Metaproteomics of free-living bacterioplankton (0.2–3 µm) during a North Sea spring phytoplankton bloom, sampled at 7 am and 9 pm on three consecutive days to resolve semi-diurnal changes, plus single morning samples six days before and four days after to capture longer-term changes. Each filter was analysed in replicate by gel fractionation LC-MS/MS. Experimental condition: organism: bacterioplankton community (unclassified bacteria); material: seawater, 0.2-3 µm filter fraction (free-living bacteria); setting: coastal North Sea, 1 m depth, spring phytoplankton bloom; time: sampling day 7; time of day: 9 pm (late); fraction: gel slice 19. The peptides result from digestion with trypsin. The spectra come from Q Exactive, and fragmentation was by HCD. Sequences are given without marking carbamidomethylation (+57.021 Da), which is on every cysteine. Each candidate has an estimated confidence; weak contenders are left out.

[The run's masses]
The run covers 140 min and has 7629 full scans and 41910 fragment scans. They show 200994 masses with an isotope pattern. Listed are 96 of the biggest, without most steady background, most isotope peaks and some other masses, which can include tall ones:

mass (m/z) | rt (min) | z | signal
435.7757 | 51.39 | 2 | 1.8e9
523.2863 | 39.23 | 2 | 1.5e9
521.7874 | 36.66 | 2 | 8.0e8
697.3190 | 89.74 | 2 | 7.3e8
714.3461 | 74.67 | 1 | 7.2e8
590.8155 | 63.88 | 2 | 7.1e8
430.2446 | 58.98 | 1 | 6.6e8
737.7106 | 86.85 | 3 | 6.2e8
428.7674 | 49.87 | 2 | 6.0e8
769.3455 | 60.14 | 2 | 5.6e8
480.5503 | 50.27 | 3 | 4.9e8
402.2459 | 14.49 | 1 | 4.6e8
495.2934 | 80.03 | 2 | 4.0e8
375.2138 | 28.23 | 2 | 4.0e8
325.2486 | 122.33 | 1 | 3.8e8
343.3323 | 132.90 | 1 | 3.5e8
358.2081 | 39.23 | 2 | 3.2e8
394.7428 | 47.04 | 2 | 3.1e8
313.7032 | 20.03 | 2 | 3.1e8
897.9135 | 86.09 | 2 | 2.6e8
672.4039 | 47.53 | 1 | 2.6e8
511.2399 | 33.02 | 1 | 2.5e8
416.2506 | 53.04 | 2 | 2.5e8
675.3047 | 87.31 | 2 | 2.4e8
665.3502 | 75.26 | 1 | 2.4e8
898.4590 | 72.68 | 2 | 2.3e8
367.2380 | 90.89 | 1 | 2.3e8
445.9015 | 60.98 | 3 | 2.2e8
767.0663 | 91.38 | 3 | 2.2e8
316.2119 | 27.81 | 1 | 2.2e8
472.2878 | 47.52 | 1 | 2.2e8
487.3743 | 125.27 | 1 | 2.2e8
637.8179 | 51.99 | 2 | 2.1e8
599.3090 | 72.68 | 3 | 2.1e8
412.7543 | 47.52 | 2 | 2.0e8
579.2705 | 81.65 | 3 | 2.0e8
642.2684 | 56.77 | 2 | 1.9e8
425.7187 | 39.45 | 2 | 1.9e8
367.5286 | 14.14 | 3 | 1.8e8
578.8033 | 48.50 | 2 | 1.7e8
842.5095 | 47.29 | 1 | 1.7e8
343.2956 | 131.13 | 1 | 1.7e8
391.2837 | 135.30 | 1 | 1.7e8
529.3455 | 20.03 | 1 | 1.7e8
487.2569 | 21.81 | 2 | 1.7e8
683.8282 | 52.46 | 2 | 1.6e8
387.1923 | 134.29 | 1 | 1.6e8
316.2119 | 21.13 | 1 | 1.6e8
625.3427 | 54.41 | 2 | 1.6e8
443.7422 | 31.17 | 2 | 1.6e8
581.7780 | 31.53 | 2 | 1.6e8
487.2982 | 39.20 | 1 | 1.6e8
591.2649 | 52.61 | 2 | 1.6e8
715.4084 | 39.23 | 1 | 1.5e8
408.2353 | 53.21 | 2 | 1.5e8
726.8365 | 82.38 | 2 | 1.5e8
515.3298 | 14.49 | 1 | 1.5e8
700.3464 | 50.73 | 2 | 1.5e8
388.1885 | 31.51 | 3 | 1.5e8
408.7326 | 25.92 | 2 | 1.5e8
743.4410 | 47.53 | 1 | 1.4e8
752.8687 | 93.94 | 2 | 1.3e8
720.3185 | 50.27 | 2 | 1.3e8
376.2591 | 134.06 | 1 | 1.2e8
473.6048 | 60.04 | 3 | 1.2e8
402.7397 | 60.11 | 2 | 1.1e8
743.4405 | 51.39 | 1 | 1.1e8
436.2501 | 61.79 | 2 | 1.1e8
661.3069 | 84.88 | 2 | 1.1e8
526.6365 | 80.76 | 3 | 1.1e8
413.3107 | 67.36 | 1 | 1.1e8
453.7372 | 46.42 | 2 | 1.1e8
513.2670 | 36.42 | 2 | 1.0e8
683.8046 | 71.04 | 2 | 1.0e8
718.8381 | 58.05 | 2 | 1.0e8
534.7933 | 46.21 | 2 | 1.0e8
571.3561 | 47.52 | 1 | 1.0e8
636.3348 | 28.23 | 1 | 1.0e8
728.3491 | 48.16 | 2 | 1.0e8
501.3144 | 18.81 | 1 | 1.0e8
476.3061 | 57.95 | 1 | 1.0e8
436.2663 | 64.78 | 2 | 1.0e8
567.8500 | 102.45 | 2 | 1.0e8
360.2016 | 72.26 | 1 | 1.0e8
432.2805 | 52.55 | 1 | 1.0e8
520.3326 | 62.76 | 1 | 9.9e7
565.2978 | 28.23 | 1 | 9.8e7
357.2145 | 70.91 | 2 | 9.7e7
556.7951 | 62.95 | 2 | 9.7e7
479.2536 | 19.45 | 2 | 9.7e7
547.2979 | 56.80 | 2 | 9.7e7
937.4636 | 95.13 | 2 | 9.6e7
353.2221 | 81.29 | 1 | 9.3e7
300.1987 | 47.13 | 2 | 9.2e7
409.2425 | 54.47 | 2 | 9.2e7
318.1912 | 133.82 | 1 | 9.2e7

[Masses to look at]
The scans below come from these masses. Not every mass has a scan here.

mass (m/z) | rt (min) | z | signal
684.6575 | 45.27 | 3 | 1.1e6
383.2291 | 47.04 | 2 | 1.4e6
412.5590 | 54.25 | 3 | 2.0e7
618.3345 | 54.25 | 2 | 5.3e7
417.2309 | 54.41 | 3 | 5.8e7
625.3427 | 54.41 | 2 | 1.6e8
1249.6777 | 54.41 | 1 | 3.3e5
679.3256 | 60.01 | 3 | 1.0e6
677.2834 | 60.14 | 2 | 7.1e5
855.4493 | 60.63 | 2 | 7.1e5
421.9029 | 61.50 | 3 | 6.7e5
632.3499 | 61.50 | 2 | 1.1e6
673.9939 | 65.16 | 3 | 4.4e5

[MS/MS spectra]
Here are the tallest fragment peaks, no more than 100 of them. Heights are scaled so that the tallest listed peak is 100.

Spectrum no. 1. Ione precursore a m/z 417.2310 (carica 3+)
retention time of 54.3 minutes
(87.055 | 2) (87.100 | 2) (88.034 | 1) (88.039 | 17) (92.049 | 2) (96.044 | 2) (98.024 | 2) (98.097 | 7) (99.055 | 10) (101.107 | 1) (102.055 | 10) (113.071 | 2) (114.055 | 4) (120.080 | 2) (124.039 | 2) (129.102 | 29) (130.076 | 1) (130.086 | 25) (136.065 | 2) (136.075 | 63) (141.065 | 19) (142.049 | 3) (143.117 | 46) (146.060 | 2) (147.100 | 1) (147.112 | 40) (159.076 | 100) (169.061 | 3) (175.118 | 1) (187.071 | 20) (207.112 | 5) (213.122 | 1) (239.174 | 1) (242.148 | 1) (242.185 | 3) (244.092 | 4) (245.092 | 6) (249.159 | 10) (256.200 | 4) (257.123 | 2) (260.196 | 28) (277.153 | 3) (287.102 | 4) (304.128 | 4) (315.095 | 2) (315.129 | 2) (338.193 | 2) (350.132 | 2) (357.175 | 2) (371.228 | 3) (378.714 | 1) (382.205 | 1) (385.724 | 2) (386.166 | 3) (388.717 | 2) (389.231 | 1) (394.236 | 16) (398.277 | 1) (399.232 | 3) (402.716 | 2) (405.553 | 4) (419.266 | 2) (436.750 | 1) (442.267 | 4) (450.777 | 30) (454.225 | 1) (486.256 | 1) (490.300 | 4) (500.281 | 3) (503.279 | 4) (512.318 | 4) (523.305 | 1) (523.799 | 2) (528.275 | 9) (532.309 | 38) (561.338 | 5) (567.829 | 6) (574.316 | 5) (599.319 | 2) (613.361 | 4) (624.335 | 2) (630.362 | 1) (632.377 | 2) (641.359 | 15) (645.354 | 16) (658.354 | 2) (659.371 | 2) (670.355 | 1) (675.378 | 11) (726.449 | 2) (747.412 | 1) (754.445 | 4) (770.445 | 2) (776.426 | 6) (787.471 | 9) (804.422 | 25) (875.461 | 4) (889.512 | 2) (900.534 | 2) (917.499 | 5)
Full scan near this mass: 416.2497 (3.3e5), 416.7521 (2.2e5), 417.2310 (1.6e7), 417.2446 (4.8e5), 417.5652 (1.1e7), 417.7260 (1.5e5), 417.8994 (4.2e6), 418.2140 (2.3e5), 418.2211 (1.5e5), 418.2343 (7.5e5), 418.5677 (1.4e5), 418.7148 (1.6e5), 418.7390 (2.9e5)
Best match: DAYLK[Methyl]AANELK (0.90)
Peak labels:
147.112 → y1
260.196 → y2
503.279 → y4
574.316 → y5
645.354 → y6
787.471 → y7
394.236 → y7^2
450.777 → y8^2
532.309 → y9^2
567.829 → y10^2
187.071 → b2
350.132 → b3
129.102 → y1-H2O
130.086 → y1-NH3
242.185 → y2-H2O
371.228 → y3-H2O
486.256 → y4-NH3
770.445 → y7-NH3
385.724 → y7-NH3^2
442.267 → y8-NH3^2
523.305 → y9-H2O^2
523.799 → y9-NH3^2
169.061 → b2-H2O
658.354 → b6-H2O
88.039 → a1
159.076 → a2
244.092 → internal NE
249.159 → internal YL-CO
256.200 → internal LK[Methyl]
257.123 → internal AAN
277.153 → internal YL
315.129 → internal ANE
357.175 → internal NEL
386.166 → internal AANE
398.277 → internal LK[Methyl]AA
399.232 → internal K[Methyl]AAN
419.266 → internal YLK[Methyl]
490.300 → internal AYLK[Methyl]
87.055 → N immonium
101.107 → K immonium
102.055 → E immonium
136.075 → Y immonium

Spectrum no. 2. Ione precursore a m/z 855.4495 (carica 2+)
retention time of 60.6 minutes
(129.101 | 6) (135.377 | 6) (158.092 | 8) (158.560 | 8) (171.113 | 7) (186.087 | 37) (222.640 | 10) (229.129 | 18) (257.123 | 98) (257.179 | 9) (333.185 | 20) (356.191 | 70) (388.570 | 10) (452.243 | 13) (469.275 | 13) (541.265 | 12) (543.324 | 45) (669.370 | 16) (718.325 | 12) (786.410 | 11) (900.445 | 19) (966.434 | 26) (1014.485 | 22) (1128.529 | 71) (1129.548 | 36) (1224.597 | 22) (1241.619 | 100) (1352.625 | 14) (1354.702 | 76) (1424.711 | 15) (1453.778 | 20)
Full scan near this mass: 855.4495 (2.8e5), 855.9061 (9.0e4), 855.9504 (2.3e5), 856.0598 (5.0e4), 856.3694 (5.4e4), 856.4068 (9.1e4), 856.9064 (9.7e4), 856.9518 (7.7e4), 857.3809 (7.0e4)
Best match: NAAVILNNNNEPIGTR (0.60) or NAAVIINNNNEPLGTR (0.40)
The sequence fits with Ile and with Leu.
Peak labels (top candidate):
333.185 → y3
543.324 → y5
786.410 → y7
900.445 → y8
1014.485 → y9
1128.529 → y10
1241.619 → y11
1354.702 → y12
1453.778 → y13
186.087 → b2
257.123 → b3
356.191 → b4
469.275 → b5
1224.597 → y11-NH3
452.243 → b5-NH3
158.092 → a2
229.129 → a3
171.113 → internal AV

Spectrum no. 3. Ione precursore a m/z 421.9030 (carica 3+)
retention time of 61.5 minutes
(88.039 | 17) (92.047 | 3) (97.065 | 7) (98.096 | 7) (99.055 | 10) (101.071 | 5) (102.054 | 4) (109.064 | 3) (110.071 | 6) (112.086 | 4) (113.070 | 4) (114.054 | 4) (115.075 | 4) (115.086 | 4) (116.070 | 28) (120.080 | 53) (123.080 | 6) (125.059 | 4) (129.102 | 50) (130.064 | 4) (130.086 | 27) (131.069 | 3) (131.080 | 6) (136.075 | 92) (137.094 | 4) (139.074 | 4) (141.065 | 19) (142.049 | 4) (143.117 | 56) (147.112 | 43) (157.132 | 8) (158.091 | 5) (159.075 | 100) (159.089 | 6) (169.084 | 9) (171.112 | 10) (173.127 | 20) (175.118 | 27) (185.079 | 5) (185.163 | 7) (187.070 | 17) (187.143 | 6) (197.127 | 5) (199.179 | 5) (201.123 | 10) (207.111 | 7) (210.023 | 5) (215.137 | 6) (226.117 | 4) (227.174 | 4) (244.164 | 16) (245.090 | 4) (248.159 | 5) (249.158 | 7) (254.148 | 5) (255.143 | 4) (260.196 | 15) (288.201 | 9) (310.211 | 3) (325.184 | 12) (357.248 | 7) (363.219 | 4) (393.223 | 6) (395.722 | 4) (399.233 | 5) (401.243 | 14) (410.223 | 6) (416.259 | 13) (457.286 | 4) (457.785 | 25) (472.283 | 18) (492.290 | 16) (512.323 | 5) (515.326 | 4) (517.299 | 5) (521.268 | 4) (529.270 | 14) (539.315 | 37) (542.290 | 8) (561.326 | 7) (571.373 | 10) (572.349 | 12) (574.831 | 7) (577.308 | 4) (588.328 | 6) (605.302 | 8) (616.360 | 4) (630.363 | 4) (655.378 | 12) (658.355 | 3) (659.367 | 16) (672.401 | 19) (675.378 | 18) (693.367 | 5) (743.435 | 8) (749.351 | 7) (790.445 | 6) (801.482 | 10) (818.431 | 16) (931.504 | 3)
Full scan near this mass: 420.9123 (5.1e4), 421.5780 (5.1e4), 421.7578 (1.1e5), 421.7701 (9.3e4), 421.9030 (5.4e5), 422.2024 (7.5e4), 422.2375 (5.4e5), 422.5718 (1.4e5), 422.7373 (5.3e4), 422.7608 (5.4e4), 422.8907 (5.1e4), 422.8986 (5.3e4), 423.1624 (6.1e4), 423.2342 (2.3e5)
Compared with scan 1, this peptide measures about 14.02 Da heavier. The peaks in common include that scan's b2, y1 and y2. Shifted by that mass, divided by the ion's charge: that scan's y4 to 517.299, y5 to 588.328, y6 to 659.367, y7 to 801.482, y7^2 to 401.243.
Best match: DAYLK[Methyl]AANE[Methyl]LK (0.90)
Peak labels:
147.112 → y1
260.196 → y2
517.299 → y4
588.328 → y5
659.367 → y6
801.482 → y7
401.243 → y7^2
457.785 → y8^2
539.315 → y9^2
574.831 → y10^2
187.070 → b2
129.102 → y1-H2O
130.086 → y1-NH3
658.355 → b6-H2O
88.039 → a1
159.075 → a2
399.233 → internal K[Methyl]AAN
136.075 → Y immonium

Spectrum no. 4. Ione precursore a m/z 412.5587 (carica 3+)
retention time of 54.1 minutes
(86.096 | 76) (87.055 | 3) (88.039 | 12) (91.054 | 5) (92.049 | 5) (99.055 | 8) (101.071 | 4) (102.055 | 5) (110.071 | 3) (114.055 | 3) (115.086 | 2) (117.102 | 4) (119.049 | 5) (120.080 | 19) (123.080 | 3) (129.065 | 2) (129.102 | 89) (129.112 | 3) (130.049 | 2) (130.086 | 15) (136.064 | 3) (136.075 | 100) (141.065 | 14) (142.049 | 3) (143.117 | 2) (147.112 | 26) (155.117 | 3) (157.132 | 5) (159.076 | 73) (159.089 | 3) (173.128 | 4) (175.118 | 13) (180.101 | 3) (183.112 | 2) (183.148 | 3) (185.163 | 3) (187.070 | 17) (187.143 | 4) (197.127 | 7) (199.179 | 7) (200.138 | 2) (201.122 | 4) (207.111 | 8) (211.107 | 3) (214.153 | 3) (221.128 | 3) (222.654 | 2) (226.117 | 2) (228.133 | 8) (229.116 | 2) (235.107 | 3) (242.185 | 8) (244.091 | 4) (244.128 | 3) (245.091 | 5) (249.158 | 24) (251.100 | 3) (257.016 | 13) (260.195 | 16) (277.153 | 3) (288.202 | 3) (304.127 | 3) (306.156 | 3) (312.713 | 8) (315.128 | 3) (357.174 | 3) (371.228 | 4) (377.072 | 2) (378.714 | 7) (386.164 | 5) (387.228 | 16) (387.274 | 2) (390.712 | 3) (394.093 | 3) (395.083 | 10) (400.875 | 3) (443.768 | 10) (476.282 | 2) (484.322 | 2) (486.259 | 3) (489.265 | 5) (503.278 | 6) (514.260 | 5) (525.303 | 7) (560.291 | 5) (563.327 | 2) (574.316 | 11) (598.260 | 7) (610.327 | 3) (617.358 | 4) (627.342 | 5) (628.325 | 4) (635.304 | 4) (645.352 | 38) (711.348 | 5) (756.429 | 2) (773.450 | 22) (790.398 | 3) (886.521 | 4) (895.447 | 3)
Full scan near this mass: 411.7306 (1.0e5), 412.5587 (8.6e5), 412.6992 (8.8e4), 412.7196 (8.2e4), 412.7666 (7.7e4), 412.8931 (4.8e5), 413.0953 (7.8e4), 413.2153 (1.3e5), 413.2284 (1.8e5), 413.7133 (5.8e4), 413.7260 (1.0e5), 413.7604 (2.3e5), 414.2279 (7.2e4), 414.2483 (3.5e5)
Compared with scan 1, the neutral mass is about 14.02 Da lighter. Recurring here: that scan's b2, y1, y2, y4, y5 and y6. Moved by the same mass, divided by the ion's charge: that scan's y7 to 773.450, y7^2 to 387.228, y8^2 to 443.768, y9^2 to 525.303.
Best match: DAYLKAANELK (0.99)
Peak labels:
147.112 → y1
260.195 → y2
503.278 → y4
574.316 → y5
645.352 → y6
773.450 → y7
387.228 → y7^2
443.768 → y8^2
525.303 → y9^2
187.070 → b2
129.102 → y1-H2O
130.086 → y1-NH3
242.185 → y2-H2O
371.228 → y3-H2O
627.342 → y6-H2O
628.325 → y6-NH3
378.714 → y7-NH3^2
88.039 → a1
159.076 → a2
200.138 → internal KA
207.111 → internal AY-CO
235.107 → internal AY
244.091 → internal NE
249.158 → internal YL-CO
277.153 → internal YL
315.128 → internal ANE
357.174 → internal NEL
386.164 → internal AANE
476.282 → internal AYLK
86.096 → L/I immonium
87.055 → N immonium
102.055 → E immonium
136.075 → Y immonium

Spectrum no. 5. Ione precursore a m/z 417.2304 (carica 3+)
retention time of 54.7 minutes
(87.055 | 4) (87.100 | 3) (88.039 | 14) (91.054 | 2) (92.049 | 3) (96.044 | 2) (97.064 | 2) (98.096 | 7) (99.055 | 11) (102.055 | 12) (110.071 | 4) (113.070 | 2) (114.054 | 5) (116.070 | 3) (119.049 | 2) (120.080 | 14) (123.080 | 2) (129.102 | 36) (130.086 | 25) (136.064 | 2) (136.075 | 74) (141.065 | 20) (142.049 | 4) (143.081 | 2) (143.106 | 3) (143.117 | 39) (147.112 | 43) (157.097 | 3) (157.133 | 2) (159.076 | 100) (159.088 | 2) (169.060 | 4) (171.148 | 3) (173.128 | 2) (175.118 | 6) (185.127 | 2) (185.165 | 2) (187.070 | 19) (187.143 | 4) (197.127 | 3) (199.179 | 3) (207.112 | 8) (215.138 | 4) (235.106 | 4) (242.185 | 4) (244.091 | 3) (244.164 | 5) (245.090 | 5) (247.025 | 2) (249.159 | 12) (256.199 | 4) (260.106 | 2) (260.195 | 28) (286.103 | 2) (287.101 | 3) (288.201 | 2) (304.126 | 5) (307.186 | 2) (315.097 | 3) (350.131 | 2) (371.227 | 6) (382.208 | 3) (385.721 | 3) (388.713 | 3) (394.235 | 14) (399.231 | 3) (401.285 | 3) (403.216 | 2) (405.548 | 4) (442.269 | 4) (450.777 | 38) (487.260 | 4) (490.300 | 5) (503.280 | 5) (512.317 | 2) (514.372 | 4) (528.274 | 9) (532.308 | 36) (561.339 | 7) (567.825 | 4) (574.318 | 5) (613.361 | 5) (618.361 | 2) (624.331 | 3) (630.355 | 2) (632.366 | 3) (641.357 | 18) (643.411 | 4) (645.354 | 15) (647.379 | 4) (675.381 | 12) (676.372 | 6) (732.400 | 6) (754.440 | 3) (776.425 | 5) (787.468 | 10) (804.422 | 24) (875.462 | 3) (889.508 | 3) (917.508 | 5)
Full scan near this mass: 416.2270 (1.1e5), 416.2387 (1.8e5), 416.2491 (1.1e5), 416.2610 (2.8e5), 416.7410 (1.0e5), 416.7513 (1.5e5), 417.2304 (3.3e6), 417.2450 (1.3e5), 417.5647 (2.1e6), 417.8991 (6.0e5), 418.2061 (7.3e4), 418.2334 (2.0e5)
The same precursor as scan 1 and at about the same time. Shared peaks include that scan's y4, y5, y6, y7, y7^2, y8^2, y9^2 and y10^2.
Best match: DAYLK[Methyl]AANELK (0.90)
Peak labels:
147.112 → y1
260.195 → y2
503.280 → y4
574.318 → y5
645.354 → y6
787.468 → y7
394.235 → y7^2
450.777 → y8^2
532.308 → y9^2
567.825 → y10^2
187.070 → b2
350.131 → b3
129.102 → y1-H2O
130.086 → y1-NH3
242.185 → y2-H2O
371.227 → y3-H2O
385.721 → y7-NH3^2
169.060 → b2-H2O
88.039 → a1
159.076 → a2
143.081 → internal AA
207.112 → internal AY-CO
235.106 → internal AY
244.091 → internal NE
256.199 → internal LK[Methyl]
399.231 → internal K[Methyl]AAN
490.300 → internal AYLK[Methyl]
87.055 → N immonium
102.055 → E immonium
136.075 → Y immonium

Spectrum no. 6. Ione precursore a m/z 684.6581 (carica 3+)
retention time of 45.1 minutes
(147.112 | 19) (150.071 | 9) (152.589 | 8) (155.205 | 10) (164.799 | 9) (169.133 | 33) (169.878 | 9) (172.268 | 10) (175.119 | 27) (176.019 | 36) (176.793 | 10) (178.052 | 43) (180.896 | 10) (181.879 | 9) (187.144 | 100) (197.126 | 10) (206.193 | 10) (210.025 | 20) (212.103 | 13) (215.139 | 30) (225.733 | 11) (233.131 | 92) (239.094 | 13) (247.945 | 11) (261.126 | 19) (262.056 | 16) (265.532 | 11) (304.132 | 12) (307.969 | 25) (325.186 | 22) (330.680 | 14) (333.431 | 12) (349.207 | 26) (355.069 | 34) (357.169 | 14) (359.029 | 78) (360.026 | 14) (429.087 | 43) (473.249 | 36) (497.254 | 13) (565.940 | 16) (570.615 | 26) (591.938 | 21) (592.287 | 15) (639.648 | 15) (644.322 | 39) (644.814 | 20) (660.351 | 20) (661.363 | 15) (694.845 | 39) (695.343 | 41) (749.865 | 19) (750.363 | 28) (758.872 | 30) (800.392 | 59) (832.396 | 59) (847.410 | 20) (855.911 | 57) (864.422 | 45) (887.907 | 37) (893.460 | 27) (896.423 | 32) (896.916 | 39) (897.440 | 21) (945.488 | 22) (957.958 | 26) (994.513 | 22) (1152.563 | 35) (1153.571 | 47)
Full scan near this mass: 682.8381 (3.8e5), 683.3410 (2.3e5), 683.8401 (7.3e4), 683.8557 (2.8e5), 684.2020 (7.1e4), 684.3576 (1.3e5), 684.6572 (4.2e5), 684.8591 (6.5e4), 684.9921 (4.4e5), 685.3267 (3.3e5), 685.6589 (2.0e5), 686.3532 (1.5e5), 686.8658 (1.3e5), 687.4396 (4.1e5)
Best match: M[Oxidation]IQM[Oxidation]QTNLDVADNSGARR (0.90)
Peak labels:
175.119 → y1
660.351 → y6
330.680 → y6^2
945.488 → y9
473.249 → y9^2
644.322 → y12^2
694.845 → y13^2
758.872 → y14^2
832.396 → y15^2
896.423 → y16^2
261.126 → b2
749.865 → y14-H2O^2
750.363 → y14-NH3^2
800.392 → y15-CH4SO^2
864.422 → y16-CH4SO^2
887.907 → y16-NH3^2
325.186 → b3-CH4SO
233.131 → a2
695.343 → y13^2+i

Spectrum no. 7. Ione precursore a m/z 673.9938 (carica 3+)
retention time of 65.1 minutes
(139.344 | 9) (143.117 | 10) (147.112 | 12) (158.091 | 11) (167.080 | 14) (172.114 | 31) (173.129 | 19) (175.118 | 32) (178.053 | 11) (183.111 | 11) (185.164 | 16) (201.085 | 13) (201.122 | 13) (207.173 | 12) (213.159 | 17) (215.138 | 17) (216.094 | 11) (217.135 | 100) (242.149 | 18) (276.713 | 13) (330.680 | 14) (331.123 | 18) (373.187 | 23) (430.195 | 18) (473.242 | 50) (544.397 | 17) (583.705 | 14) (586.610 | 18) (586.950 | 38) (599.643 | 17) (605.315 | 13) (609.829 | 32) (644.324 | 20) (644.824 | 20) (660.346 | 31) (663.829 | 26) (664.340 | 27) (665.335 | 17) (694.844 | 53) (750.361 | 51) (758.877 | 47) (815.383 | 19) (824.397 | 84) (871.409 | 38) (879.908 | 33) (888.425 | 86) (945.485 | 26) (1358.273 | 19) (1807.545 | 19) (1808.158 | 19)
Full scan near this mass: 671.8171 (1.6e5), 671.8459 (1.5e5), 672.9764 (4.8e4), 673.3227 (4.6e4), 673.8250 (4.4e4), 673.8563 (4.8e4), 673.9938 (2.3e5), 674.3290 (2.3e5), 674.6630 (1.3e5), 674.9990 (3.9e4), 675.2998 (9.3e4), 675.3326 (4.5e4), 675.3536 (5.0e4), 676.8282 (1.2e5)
Relative to scan 6, this peptide measures about 31.99 Da lighter. Recurring here: scan 6's y1, y6, y6^2, y9, y9^2, y12^2, y13^2 and y14^2.
Best match: MIQMQTNLDVADNSGARR (0.90)
Peak labels:
175.118 → y1
660.346 → y6
330.680 → y6^2
945.485 → y9
473.242 → y9^2
644.324 → y12^2
694.844 → y13^2
758.877 → y14^2
824.397 → y15^2
888.425 → y16^2
373.187 → b3
158.091 → y1-NH3
750.361 → y14-NH3^2
815.383 → y15-H2O^2
879.908 → y16-NH3^2
217.135 → a2
242.149 → internal IQ
644.824 → y12^2+i

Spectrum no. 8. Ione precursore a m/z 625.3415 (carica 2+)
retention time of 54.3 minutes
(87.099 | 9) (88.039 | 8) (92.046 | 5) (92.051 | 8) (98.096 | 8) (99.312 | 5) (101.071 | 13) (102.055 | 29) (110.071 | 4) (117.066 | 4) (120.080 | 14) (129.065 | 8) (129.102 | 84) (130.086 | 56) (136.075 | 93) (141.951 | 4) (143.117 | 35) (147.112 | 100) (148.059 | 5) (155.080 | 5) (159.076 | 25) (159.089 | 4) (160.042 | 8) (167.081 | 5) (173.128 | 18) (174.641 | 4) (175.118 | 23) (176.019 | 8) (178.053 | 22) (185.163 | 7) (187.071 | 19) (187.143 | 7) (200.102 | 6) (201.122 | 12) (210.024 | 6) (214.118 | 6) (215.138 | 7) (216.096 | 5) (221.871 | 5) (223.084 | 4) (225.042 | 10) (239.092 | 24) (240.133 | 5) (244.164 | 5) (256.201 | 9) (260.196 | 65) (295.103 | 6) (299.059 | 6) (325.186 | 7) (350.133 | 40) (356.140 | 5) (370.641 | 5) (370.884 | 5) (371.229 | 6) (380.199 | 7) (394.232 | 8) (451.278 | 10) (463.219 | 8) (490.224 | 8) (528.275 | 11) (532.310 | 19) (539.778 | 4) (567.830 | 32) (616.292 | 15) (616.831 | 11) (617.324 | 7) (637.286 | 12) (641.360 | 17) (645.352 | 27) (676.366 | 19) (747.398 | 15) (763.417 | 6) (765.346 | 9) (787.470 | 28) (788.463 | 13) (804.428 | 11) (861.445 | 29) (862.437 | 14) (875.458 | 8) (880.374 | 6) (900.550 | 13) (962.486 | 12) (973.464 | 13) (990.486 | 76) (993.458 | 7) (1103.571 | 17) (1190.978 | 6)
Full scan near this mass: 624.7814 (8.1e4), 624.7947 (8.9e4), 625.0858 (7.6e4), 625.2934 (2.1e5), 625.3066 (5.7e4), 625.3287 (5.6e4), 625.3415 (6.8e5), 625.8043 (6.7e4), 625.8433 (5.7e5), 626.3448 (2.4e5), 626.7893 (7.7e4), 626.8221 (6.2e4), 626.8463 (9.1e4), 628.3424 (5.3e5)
The same neutral mass as scan 5, in a different charge state and at about the same time. Recurring here: that scan's b3, y1, y2, y6, y7, y7^2, y9^2 and y10^2.
Best match: DAYLK[Methyl]AANELK (0.90)
Peak labels:
147.112 → y1
260.196 → y2
645.352 → y6
787.470 → y7
394.232 → y7^2
900.550 → y8
532.310 → y9^2
567.830 → y10^2
187.071 → b2
350.133 → b3
463.219 → b4
676.366 → b6
747.398 → b7
861.445 → b8
990.486 → b9
1103.571 → b10
129.102 → y1-H2O
130.086 → y1-NH3
371.229 → y3-H2O
973.464 → b9-NH3
88.039 → a1
159.076 → a2
962.486 → a9
616.831 → precursor-NH3^2
256.201 → internal LK[Methyl]
102.055 → E immonium
136.075 → Y immonium

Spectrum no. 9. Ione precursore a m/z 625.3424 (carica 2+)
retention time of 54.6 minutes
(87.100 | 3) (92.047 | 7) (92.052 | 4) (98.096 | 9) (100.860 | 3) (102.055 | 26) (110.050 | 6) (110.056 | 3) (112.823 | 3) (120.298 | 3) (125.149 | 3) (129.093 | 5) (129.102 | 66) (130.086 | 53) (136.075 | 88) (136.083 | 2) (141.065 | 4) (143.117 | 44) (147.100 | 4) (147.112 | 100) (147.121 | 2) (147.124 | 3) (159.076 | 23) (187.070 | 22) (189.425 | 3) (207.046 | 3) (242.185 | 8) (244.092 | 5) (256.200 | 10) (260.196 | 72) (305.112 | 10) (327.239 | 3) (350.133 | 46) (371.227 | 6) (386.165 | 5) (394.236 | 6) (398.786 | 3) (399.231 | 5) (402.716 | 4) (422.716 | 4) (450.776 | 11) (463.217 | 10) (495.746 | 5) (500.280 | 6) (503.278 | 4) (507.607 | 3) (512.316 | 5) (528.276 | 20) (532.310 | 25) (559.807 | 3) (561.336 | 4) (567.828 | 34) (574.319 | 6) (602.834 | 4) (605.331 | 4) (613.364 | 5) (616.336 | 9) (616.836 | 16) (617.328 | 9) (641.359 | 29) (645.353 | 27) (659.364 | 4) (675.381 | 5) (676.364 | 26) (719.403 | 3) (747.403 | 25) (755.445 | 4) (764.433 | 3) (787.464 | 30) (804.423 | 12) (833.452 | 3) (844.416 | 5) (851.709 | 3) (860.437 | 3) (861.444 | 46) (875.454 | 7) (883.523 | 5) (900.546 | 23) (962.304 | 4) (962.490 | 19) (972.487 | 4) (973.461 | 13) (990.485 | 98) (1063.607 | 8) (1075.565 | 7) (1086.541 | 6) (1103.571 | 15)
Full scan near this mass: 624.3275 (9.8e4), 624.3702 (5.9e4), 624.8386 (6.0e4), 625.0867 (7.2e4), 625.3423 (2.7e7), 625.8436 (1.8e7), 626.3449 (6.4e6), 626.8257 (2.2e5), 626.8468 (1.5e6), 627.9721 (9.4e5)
Same neutral mass as scan 5, at another charge and at about the same time. The peaks in common include scan 5's y4, y5, y6, y7, y7^2, y8^2, y9^2 and y10^2.
Best match: DAYLK[Methyl]AANELK (0.90)
Peak labels:
147.112 → y1
260.196 → y2
503.278 → y4
574.319 → y5
645.353 → y6
787.464 → y7
394.236 → y7^2
900.546 → y8
450.776 → y8^2
1063.607 → y9
532.310 → y9^2
567.828 → y10^2
187.070 → b2
350.133 → b3
463.217 → b4
605.331 → b5
676.364 → b6
747.403 → b7
861.444 → b8
990.485 → b9
495.746 → b9^2
1103.571 → b10
129.102 → y1-H2O
130.086 → y1-NH3
242.185 → y2-H2O
371.227 → y3-H2O
883.523 → y8-NH3
844.416 → b8-NH3
422.716 → b8-NH3^2
973.461 → b9-NH3
1086.541 → b10-NH3
159.076 → a2
719.403 → a7
833.452 → a8
962.490 → a9
616.336 → precursor-H2O^2
244.092 → internal NE
256.200 → internal LK[Methyl]
327.239 → internal LK[Methyl]A
386.165 → internal AANE
399.231 → internal K[Methyl]AAN
102.055 → E immonium
136.075 → Y immonium

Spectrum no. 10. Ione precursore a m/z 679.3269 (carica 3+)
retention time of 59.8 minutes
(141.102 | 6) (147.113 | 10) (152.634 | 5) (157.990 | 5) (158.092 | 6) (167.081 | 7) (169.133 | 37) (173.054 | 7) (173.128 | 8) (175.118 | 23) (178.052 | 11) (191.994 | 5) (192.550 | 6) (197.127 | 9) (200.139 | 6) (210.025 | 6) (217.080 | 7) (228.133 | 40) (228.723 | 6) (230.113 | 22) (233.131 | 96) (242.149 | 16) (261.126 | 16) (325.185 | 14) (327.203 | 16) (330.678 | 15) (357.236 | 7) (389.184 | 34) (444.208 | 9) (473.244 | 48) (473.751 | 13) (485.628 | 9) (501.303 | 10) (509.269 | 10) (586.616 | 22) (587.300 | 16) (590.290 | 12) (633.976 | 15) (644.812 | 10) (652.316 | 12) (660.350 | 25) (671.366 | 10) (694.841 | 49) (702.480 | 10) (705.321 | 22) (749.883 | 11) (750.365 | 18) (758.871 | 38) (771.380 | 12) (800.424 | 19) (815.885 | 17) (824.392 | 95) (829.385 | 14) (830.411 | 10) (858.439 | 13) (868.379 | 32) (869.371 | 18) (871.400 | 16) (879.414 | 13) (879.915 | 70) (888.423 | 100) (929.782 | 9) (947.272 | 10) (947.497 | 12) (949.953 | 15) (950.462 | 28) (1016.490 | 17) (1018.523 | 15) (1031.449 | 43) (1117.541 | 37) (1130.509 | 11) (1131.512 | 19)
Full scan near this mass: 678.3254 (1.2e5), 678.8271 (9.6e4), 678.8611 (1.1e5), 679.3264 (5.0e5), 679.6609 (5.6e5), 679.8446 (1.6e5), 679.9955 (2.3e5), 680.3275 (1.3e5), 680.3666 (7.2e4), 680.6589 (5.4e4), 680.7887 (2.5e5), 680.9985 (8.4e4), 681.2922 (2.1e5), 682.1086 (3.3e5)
Relative to scan 6, the neutral mass is about 15.99 Da lighter. The peaks in common include that scan's b2, y1, y6, y6^2, y9^2, y13^2 and y14^2. Shifted by that mass, divided by the ion's charge: scan 6's y15^2 to 824.392, y16^2 to 888.423.
Best match: M[Oxidation]IQMQTNLDVADNSGARR (0.90)
Peak labels:
175.118 → y1
660.350 → y6
330.678 → y6^2
473.244 → y9^2
587.300 → y11^2
694.841 → y13^2
758.871 → y14^2
824.392 → y15^2
888.423 → y16^2
261.126 → b2
389.184 → b3
158.092 → y1-NH3
829.385 → y8-NH3
750.365 → y14-NH3^2
815.885 → y15-NH3^2
879.414 → y16-H2O^2
879.915 → y16-NH3^2
197.127 → b2-CH4SO
325.185 → b3-CH4SO
233.131 → a2
200.139 → internal NL-CO
228.133 → internal NL
230.113 → internal QT
242.149 → internal IQ
444.208 → internal TNLD

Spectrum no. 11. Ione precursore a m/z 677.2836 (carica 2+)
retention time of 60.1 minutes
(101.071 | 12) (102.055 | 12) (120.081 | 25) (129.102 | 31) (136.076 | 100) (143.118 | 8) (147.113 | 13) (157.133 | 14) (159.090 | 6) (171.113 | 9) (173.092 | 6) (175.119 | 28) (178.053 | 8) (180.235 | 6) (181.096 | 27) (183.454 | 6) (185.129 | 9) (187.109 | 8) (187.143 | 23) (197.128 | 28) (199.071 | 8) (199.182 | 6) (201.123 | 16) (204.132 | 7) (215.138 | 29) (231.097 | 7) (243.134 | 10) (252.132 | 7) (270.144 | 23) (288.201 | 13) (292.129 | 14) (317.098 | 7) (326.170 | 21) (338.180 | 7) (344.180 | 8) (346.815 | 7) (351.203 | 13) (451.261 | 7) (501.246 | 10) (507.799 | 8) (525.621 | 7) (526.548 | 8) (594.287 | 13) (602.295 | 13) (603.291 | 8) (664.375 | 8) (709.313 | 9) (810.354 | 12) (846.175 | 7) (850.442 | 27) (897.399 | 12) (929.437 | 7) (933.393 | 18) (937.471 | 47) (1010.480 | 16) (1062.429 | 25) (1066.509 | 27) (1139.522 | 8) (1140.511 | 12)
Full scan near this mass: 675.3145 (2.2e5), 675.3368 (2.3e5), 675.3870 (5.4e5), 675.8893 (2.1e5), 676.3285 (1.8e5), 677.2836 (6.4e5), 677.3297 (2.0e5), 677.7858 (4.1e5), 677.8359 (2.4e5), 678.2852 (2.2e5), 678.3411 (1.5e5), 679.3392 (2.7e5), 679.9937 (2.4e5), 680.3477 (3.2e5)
Best match: YQESEDTYYR (0.99)
Peak labels:
175.119 → y1
338.180 → y2
501.246 → y3
602.295 → y4
933.393 → y7
1062.429 → y8
292.129 → b2
101.071 → Q immonium
102.055 → E immonium
136.076 → Y immonium

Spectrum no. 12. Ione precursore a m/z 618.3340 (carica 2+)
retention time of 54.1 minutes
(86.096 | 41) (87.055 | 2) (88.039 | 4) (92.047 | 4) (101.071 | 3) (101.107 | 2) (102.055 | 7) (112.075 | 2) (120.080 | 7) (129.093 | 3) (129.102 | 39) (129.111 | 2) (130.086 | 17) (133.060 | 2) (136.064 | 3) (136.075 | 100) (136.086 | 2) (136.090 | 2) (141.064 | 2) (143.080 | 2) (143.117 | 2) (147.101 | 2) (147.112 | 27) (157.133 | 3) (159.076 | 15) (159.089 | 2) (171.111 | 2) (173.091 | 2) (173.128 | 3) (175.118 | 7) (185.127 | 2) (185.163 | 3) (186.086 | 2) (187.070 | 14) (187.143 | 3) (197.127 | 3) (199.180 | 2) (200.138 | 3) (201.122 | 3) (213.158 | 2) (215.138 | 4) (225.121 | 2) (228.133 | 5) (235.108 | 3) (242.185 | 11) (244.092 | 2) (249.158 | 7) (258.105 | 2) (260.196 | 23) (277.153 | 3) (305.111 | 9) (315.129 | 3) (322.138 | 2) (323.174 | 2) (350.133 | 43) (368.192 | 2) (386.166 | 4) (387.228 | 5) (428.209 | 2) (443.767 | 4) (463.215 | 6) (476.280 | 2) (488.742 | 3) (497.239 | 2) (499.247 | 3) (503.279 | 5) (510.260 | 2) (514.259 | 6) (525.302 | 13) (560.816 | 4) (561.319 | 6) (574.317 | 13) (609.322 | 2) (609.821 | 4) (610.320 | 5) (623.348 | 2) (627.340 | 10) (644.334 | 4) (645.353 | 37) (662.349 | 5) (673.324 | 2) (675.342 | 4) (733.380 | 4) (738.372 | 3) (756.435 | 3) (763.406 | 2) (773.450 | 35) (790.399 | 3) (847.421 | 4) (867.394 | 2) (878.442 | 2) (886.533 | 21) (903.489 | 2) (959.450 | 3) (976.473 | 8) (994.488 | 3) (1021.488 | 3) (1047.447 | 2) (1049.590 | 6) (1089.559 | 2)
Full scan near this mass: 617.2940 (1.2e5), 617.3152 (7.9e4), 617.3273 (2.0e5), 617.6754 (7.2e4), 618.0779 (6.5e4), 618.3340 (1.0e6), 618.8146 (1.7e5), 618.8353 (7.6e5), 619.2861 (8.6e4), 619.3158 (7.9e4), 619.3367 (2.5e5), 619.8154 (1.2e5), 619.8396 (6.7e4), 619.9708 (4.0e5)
The same neutral mass as scan 4, in a different charge state and at about the same time. Recurring here: that scan's y2, y4, y5, y6, y7, y7^2, y8^2 and y9^2.
Best match: DAYLKAANELK (0.99)
Peak labels:
147.112 → y1
260.196 → y2
503.279 → y4
574.317 → y5
645.353 → y6
773.450 → y7
387.228 → y7^2
886.533 → y8
443.767 → y8^2
1049.590 → y9
525.302 → y9^2
560.816 → y10^2
187.070 → b2
350.133 → b3
463.215 → b4
662.349 → b6
733.380 → b7
847.421 → b8
976.473 → b9
488.742 → b9^2
1089.559 → b10
129.102 → y1-H2O
130.086 → y1-NH3
242.185 → y2-H2O
627.340 → y6-H2O
756.435 → y7-NH3
644.334 → b6-H2O
959.450 → b9-NH3
88.039 → a1
159.076 → a2
322.138 → a3
609.322 → precursor-H2O^2
609.821 → precursor-NH3^2
143.080 → internal AA
186.086 → internal AN
200.138 → internal KA
235.108 → internal AY
244.092 → internal NE
249.158 → internal YL-CO
277.153 → internal YL
315.129 → internal ANE
386.166 → internal AANE
428.209 → internal ANEL
86.096 → L/I immonium
87.055 → N immonium
101.107 → K immonium
102.055 → E immonium
136.075 → Y immonium
610.320 → precursor-NH3^2+i

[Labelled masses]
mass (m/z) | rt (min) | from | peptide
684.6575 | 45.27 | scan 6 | M[Oxidation]IQM[Oxidation]QTNLDVADNSGARR
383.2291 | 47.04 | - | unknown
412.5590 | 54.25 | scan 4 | DAYLKAANELK
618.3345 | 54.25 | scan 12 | DAYLKAANELK
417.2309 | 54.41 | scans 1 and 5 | DAYLK[Methyl]AANELK
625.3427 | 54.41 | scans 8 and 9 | DAYLK[Methyl]AANELK
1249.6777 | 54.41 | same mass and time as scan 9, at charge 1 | DAYLK[Methyl]AANELK
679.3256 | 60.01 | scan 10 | M[Oxidation]IQMQTNLDVADNSGARR
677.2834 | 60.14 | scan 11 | YQESEDTYYR
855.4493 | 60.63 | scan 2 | NAAVILNNNNEPIGTR (I or L uncertain)
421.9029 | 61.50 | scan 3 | DAYLK[Methyl]AANE[Methyl]LK
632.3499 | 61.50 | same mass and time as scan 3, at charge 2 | DAYLK[Methyl]AANE[Methyl]LK
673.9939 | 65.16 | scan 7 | MIQMQTNLDVADNSGARR